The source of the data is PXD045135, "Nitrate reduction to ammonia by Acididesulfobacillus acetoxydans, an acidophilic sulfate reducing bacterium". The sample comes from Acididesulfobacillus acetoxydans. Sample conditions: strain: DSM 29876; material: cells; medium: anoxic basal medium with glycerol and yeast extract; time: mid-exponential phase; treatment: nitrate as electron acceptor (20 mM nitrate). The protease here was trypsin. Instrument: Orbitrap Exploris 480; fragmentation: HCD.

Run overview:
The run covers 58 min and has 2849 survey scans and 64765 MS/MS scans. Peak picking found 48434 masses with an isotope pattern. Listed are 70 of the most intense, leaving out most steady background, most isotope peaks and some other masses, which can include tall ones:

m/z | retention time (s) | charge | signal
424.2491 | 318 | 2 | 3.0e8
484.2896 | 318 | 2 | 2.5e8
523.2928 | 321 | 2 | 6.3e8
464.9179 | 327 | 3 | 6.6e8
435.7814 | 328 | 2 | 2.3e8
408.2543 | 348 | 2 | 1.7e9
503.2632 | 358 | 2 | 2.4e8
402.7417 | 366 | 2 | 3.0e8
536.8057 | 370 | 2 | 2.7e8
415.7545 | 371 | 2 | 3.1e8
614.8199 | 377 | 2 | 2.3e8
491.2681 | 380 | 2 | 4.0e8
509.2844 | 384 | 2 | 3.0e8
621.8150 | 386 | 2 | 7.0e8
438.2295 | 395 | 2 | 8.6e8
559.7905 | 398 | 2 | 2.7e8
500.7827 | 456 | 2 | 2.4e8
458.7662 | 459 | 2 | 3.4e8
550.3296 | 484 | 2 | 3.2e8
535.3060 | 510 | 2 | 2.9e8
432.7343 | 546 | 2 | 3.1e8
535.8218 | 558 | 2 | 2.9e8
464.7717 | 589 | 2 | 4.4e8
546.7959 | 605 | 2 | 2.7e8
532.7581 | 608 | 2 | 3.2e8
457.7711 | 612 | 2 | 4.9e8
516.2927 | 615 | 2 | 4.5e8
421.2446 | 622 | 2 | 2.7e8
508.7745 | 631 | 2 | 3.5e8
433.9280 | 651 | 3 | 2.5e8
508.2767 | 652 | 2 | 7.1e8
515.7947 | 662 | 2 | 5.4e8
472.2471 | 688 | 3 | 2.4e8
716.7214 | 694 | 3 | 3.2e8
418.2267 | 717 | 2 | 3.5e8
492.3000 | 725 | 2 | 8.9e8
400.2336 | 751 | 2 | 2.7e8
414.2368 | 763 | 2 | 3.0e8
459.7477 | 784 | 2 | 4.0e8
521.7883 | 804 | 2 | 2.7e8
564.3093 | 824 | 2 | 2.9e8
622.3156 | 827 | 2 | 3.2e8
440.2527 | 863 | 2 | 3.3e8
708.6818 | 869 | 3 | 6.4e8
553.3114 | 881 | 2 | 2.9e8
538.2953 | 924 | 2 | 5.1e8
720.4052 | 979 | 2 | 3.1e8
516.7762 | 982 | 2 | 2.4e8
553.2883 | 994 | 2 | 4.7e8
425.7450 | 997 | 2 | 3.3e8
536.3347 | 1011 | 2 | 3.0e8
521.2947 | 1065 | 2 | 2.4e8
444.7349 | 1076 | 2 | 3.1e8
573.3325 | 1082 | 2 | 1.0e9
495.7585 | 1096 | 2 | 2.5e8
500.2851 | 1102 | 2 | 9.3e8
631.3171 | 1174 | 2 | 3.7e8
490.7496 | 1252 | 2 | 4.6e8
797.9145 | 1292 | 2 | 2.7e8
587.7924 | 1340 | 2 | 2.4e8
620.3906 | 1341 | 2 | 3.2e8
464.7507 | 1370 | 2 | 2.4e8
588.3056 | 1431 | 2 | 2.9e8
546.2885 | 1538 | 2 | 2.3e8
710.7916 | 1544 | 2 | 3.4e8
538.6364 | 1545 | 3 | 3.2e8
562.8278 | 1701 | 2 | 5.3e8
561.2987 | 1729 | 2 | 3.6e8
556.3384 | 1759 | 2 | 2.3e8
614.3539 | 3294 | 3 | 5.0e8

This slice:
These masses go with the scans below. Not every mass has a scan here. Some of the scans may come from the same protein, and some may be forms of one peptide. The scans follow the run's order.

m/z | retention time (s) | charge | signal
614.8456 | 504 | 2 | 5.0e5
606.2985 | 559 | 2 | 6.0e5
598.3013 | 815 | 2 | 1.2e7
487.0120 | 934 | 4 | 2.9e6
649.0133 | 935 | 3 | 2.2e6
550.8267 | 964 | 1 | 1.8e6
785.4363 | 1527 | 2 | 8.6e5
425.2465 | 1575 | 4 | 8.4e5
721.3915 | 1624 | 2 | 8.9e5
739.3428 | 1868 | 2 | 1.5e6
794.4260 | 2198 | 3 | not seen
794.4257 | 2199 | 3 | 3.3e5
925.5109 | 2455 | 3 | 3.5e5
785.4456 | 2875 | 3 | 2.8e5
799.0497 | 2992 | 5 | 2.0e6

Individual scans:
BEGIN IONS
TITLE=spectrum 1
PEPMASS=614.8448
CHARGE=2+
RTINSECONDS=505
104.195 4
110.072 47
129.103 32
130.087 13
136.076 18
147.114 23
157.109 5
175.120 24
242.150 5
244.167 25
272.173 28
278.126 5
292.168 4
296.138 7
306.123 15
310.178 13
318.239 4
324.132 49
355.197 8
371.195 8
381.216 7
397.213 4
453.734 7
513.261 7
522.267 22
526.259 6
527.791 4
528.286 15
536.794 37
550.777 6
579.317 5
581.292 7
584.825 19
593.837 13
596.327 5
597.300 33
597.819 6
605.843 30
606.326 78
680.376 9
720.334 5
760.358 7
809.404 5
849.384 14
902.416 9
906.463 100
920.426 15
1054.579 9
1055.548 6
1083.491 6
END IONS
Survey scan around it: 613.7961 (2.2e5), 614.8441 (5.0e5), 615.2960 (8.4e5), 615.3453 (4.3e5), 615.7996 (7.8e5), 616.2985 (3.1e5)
Ranked matches: unknown

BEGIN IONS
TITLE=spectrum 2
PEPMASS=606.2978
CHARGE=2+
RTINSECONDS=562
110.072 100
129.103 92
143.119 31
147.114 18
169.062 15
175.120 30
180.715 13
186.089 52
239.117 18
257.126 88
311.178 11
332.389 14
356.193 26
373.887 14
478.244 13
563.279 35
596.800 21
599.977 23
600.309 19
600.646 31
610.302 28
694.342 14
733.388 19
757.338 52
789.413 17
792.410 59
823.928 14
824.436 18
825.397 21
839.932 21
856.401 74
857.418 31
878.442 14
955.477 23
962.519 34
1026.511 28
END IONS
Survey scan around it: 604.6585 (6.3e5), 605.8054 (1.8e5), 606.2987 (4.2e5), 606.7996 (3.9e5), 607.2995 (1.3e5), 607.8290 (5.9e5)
Ranked matches:
- GQAVVM[Oxidation]NTYGR	secure
Protein: Acetylornithine aminotransferase (argD, A0A8S0W224)
Fragment matches:
b2-NH3	169.062
y1	175.120
b2	186.089
b3-H2O	239.117
b3	257.126
b4	356.193
y8++	478.244
y5	610.302
y6	757.338
y7-CH4SO	792.410
y7	856.401
y8	955.477
y9-CH4SO	962.519
y9	1026.511

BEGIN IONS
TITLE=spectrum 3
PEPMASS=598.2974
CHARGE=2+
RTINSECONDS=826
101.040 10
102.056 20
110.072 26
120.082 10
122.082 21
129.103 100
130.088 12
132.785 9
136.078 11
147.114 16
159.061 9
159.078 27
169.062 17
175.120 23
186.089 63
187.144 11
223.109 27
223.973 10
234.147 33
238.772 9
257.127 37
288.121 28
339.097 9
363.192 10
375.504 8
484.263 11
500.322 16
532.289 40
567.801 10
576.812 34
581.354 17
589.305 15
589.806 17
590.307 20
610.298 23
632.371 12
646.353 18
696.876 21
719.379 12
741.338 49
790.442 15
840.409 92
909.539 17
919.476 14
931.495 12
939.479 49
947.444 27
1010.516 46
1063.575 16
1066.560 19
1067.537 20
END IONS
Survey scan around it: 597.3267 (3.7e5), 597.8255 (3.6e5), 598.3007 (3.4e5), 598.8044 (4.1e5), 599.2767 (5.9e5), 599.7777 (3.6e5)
Compared with scan 2, the neutral mass is about 16.00 Da lighter. Recurring here: scan 2's b2, b3, y1 and y5. Moved by the same mass: that scan's y6 to 741.338, y7 to 840.409, y8 to 939.479, y9 to 1010.516.
Ranked matches:
- GQAVVMNTYGR	probable
Protein: Acetylornithine aminotransferase (argD, A0A8S0W224)
Fragment matches:
Imm-Y	136.078
b2-NH3	169.062
y1	175.120
b2	186.089
b3	257.127
y5	610.298
y6	741.338
y7	840.409
y8	939.479
b9-NH3	947.444
y9	1010.516
Probably co-isolated: KFESAGVIESK [z=2] - y1 147.114, y2 234.147, y3 363.192, b7 719.379, y8 790.442, y9 919.476

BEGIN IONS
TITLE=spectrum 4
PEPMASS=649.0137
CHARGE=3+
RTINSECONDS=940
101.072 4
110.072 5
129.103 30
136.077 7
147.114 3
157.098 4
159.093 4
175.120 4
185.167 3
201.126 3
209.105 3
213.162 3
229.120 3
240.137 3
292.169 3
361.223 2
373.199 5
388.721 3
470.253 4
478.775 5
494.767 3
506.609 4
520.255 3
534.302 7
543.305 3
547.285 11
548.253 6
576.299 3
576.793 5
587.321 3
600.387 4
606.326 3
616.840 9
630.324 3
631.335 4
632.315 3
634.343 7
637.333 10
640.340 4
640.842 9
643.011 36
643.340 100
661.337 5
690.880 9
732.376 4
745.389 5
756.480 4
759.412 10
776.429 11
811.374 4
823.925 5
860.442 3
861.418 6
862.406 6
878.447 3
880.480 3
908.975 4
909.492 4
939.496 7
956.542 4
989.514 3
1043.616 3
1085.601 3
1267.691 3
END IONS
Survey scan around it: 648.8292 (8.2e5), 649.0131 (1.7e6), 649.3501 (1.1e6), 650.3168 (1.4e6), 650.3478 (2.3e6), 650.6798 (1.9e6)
Ranked matches:
- QGLEHLAEKYKTGESVR	secure
Protein: Acetylornithine aminotransferase (argD, A0A8S0W224)
Fragment matches:
a1	101.072
Imm-H	110.072
Imm-Y	136.077
y1	175.120
internal KY	292.169
y3	361.223
y7++	388.721
y8++	470.253
b9-H2O++	494.767
y9++	534.302
y5	547.285
b5-NH3	548.253
b10-H2O++	576.299
b10-NH3++	576.793
y15+++	587.321
y16+++	606.326
y6-H2O	630.324
y11++	634.343
b11-H2O++	640.340
b11-NH3++	640.842
precursor-H2O+++	643.011
precursor-NH3+++	643.340
b6-NH3	661.337
y12++	690.880
b7-NH3	732.376
y13++	759.412
y7	776.429
y14++	823.925
b8-H2O	860.442
b8-NH3	861.418
b8	878.447
y15++	880.480
y16++	908.975
y8	939.496
b9-NH3	989.514
y11	1267.691

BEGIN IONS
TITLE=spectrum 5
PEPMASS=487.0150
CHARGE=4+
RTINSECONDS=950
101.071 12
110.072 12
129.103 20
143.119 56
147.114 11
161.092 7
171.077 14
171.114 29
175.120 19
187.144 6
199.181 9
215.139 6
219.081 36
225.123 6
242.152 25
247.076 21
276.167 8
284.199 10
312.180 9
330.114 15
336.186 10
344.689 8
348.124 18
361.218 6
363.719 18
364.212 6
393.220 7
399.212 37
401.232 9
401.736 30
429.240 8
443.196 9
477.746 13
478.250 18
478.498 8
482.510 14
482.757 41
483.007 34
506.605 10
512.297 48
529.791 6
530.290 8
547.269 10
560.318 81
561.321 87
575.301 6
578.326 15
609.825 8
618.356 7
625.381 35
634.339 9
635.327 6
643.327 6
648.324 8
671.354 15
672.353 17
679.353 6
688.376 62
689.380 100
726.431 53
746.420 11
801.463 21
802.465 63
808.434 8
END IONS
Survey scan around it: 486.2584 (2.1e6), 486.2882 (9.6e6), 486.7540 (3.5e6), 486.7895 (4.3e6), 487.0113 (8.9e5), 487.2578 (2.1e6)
Same neutral mass as scan 4, at another charge and at about the same time. Recurring here: that scan's y1, y3 and y11++.
Ranked matches:
- QGLEHLAEKYKTGESVR	probable
Protein: Acetylornithine aminotransferase (argD, A0A8S0W224)
Fragment matches:
a1	101.071
Imm-H	110.072
y1	175.120
b9+++	336.186
y3	361.218
precursor-H2O++++	482.510
precursor-NH3++++	482.757
precursor-NH3++++ isotope	483.007
y13+++	506.605
b5-H2O	547.269
y11++	634.339
y6	648.324
Probably co-isolated: GIIQGNLTR [z=2] - b2 171.114, y2 276.167, b3 284.199, y5 560.318, y6 688.376, y7 801.463

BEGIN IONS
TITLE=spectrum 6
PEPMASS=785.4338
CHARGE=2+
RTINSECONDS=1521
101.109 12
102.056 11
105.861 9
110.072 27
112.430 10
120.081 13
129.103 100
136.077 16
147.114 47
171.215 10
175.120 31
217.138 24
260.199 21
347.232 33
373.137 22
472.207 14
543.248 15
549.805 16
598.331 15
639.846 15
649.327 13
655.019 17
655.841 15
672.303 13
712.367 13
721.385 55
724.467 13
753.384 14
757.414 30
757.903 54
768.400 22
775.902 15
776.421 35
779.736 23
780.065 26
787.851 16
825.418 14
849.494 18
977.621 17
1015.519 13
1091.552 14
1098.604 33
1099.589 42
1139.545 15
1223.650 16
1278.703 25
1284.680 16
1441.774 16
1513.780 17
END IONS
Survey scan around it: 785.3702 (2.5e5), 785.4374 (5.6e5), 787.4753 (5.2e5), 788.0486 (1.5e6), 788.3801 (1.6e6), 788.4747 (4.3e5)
Ranked matches:
- KYGEDKFEIISLK	secure
Protein: Acetylornithine aminotransferase (argD, A0A8S0W224)
Fragment matches:
a1	101.109
Imm-E	102.056
Imm-F	120.081
y1-H2O	129.103
Imm-Y	136.077
y1	147.114
y2	260.199
y3	347.232
y11++	639.846
b11++	655.841
b12++	712.367
y12++	721.385
precursor-H2O++	776.421
y7	849.494
y8	977.621
b10	1223.650
y11	1278.703
y12	1441.774

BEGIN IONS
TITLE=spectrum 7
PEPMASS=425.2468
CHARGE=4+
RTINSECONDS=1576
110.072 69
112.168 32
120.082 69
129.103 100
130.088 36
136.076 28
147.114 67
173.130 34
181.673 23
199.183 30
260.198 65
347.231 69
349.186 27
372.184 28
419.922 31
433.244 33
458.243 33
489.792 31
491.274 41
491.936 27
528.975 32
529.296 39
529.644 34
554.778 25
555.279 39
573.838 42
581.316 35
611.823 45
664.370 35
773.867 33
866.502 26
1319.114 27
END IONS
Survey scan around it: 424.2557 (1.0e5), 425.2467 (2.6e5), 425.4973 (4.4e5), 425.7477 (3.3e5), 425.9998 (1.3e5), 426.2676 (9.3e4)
Relative to scan 6, the neutral mass is about 128.11 Da heavier. Recurring here: that scan's y1, y2 and y3.
Ranked matches:
- KKYGEDKFEIISLK	favoured
- LLNEHILPHLEELK	outside chance
Protein: Acetylornithine aminotransferase (argD, A0A8S0W224), if the peptide is right
Fragment matches, assuming the first:
Imm-F	120.082
b2++	129.103
y1-NH3	130.088
Imm-Y	136.076
y1	147.114
y2	260.198
y3	347.231
internal KYG	349.186
b9-NH3++	554.778

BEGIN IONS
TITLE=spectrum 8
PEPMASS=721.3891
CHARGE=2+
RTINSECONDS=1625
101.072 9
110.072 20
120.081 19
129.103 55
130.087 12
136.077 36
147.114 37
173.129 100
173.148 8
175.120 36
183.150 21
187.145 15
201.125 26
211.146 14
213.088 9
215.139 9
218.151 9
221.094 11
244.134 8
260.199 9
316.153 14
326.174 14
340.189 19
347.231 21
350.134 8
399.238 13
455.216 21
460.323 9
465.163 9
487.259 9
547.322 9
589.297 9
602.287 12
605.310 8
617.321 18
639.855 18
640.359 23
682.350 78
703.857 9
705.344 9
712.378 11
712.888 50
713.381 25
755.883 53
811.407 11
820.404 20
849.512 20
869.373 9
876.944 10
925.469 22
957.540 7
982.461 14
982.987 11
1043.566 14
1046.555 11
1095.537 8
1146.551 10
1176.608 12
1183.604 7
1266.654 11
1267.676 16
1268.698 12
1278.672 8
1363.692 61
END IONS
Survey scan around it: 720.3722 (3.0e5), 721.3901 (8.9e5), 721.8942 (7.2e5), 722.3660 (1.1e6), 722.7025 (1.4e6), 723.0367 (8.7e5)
Compared with scan 6, the neutral mass is about 128.09 Da lighter. Shared peaks include that scan's y1, y2, y3, y7 and y11++. Moved by the same mass: that scan's b10 to 1095.537 (b9 here).
Ranked matches:
- YGEDKFEIISLK	secure
Protein: Acetylornithine aminotransferase (argD, A0A8S0W224)
Fragment matches:
Imm-F	120.081
y1-H2O	129.103
y1-NH3	130.087
Imm-Y	136.077
y1	147.114
b2	221.094
y2	260.199
y3	347.231
b3	350.134
y4	460.323
b4	465.163
y11++	639.855
y11++ isotope	640.359
precursor-H2O++	712.378
y7	849.512
b7	869.373
b8	982.461
b9	1095.537
Probably co-isolated: TVDPLEFPGYSEKIDGAQAK [z=3] - b2 201.125, y2 218.151, b3 316.153, y6 589.297, y10 1046.555, y13 1363.692

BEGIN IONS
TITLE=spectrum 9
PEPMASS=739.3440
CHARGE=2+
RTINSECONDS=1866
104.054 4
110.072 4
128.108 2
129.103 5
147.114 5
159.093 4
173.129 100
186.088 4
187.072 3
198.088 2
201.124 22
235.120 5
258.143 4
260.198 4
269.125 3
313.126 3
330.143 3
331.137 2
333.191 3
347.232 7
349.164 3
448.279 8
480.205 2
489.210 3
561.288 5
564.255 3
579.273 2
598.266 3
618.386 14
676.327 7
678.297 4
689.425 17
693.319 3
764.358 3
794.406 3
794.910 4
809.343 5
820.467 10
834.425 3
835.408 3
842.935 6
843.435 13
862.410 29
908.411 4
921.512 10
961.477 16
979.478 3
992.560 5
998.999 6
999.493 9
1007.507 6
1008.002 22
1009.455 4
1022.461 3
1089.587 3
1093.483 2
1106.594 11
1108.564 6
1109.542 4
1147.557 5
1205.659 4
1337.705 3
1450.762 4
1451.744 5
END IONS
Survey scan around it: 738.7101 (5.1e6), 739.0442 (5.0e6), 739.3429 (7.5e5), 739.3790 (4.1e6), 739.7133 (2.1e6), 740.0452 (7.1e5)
Ranked matches:
- GEGSWVWDVEGTR	probable
Protein: Acetylornithine aminotransferase (argD, A0A8S0W224)
Fragment matches:
Imm-W	159.093
b2	187.072
y3	333.191
b6-H2O	598.266
y6	676.327
y7	862.410
y8	961.477
y9	1147.557
Probably co-isolated: SLGSANPHNMVNATMAGLTSLK [z=3] - y1 147.114, b2 201.124, b3 258.143, y2 260.198, y3 347.232, y4 448.279, y6 618.386, y7 689.425, y8 820.467, y9 921.512, b10 1009.455, y11 1106.594, y12 1205.659

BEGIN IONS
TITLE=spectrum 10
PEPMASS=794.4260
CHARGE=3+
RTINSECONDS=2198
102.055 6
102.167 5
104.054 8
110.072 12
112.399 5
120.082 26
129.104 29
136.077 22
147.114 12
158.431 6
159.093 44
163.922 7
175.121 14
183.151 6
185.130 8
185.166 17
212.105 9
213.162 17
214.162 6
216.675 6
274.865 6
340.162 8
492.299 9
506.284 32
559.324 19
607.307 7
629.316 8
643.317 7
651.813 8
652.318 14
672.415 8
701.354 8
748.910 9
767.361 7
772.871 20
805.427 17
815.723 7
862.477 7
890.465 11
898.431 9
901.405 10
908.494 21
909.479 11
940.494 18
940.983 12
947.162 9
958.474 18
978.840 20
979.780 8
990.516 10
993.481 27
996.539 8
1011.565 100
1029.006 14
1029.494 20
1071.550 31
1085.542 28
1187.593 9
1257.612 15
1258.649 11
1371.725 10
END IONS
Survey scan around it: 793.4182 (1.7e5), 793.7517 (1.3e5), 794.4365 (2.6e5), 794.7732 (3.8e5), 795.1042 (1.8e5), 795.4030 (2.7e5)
Ranked matches:
- EILHTSNLYWIPNQIALAER	probable
Protein: Acetylornithine aminotransferase (argD, A0A8S0W224)
Fragment matches:
a1	102.055
Imm-H	110.072
Imm-Y	136.077
Imm-W	159.093
y1	175.121
internal PNQ	340.162
y9++	506.284
y5	559.324
b10++	629.316
y6	672.415
b8-H2O	890.465
b8	908.494
y9	1011.565
b9	1071.550
b10	1257.612

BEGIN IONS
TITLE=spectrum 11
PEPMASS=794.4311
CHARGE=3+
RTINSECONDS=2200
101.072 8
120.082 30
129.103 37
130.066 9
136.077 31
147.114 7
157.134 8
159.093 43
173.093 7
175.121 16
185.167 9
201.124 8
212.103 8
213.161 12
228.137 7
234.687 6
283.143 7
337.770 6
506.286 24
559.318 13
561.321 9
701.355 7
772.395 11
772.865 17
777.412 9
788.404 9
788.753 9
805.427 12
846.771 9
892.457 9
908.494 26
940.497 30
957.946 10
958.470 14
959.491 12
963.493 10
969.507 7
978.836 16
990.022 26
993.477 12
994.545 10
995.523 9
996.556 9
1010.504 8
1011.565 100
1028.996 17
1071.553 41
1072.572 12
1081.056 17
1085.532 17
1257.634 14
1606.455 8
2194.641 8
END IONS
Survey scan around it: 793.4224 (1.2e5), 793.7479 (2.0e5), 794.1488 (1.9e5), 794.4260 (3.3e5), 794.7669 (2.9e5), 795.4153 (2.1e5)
The same precursor as scan 10 and at about the same time. Recurring here: scan 10's b8, b9, b10, y1, y5, y9 and y9++.
Ranked matches:
- EILHTSNLYWIPNQIALAER	probable
Protein: Acetylornithine aminotransferase (argD, A0A8S0W224)
Fragment matches:
Imm-Q	101.072
Imm-Y	136.077
Imm-W	159.093
y1	175.121
internal PN	212.103
internal NL	228.137
y9++	506.286
y5	559.318
precursor-NH3+++	788.753
b8	908.494
y9-NH3	994.545
b17-NH3++	995.523
y9	1011.565
b9	1071.553
b10	1257.634

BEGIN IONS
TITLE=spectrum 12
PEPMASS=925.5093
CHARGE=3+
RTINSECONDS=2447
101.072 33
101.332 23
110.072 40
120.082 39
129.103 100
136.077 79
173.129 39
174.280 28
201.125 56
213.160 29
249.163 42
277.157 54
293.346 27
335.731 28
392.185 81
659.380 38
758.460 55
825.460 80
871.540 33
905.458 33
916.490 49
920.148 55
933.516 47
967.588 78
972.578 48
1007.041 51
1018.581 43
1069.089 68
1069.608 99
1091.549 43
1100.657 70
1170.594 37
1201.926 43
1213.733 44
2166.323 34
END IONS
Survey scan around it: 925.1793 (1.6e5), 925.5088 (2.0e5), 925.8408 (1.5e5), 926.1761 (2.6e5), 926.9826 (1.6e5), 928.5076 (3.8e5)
Ranked matches:
- YLDFVTGLAVNSLGYGHPAIVQAIQK	uncertain
Protein: Acetylornithine aminotransferase (argD, A0A8S0W224), if the peptide is right
Fragment matches:
Imm-Q	101.072
Imm-H	110.072
Imm-F	120.082
y1-H2O	129.103
Imm-Y	136.077
a2	249.163
b2	277.157
b3	392.185
y18++	933.516
y9	967.588
y20++	1018.581
y21++	1069.089

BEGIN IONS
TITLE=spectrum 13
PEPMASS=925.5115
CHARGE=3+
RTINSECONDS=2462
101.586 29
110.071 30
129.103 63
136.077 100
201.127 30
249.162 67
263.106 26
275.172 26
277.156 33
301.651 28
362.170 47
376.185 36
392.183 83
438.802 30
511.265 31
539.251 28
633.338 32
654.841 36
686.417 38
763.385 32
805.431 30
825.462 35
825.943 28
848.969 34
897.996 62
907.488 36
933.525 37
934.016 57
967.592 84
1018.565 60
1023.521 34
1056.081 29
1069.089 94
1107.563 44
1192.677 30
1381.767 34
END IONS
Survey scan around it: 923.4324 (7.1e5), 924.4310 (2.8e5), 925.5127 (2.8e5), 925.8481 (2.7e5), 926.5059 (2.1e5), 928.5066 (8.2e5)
Ranked matches:
- YLDFVTGLAVNSLGYGHPAIVQAIQK	probable
Protein: Acetylornithine aminotransferase (argD, A0A8S0W224)
Fragment matches:
Imm-H	110.071
y1-H2O	129.103
Imm-Y	136.077
a2	249.162
y2	275.172
b2	277.156
internal DFV	362.170
internal LDF	376.185
b3	392.183
b4	539.251
y6	686.417
y17++	897.996
y18++	933.525
y9	967.592
y20++	1018.565
y21++	1069.089
y13	1381.767

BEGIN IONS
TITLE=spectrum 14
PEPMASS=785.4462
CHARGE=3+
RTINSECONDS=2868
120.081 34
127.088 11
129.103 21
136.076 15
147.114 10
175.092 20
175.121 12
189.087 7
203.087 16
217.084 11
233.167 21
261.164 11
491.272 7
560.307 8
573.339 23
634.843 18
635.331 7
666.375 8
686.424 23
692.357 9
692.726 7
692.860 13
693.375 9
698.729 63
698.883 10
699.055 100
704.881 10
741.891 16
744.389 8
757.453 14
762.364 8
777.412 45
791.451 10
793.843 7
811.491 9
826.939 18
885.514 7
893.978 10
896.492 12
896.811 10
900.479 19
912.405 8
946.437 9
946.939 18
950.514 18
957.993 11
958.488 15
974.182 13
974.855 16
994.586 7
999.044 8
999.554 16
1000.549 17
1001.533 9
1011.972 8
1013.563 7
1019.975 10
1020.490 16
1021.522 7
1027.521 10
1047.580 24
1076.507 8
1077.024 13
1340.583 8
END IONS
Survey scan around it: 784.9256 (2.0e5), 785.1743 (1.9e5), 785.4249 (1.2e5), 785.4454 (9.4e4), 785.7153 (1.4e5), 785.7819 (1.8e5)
Ranked matches:
- FLPPLTVSKEEIDQALGILDR	secure
Protein: Acetylornithine aminotransferase (argD, A0A8S0W224)
Fragment matches:
Imm-F	120.081
y1	175.121
a2	233.167
b2	261.164
y5	573.339
y18+++	666.375
y6	686.424
y13-NH3++	741.891
y7	757.453
y8	885.514
y16++	893.978
y17++	950.514
y18++	999.044
y18++ isotope	999.554
y9	1000.549
y19++	1047.580

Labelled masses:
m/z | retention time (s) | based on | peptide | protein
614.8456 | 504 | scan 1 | unassigned | -
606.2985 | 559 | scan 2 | GQAVVM[Oxidation]NTYGR | argD
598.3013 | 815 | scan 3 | GQAVVMNTYGR | argD
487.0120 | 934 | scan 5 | QGLEHLAEKYKTGESVR | argD
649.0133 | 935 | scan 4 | QGLEHLAEKYKTGESVR | argD
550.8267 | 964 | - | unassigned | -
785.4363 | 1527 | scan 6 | KYGEDKFEIISLK | argD
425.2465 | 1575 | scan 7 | KKYGEDKFEIISLK (uncertain) | argD, if the peptide is right
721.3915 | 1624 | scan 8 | YGEDKFEIISLK | argD
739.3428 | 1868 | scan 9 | GEGSWVWDVEGTR | argD
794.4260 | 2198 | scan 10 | EILHTSNLYWIPNQIALAER | argD
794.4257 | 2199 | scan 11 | EILHTSNLYWIPNQIALAER | argD
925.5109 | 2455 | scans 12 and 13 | YLDFVTGLAVNSLGYGHPAIVQAIQK | argD
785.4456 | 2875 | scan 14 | FLPPLTVSKEEIDQALGILDR | argD
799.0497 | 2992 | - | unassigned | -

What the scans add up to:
- Scans 2, 3, 4, 5, 6, 8, 9, 10, 11, 13 and 14: 8 peptides of Acetylornithine aminotransferase (argD, A0A8S0W224). These scans cover residues 14-24, 32-70, 74-93, 127-139, 321-337 and 375-395 of its 402 residues. Scans 7 and 12 may belong here too.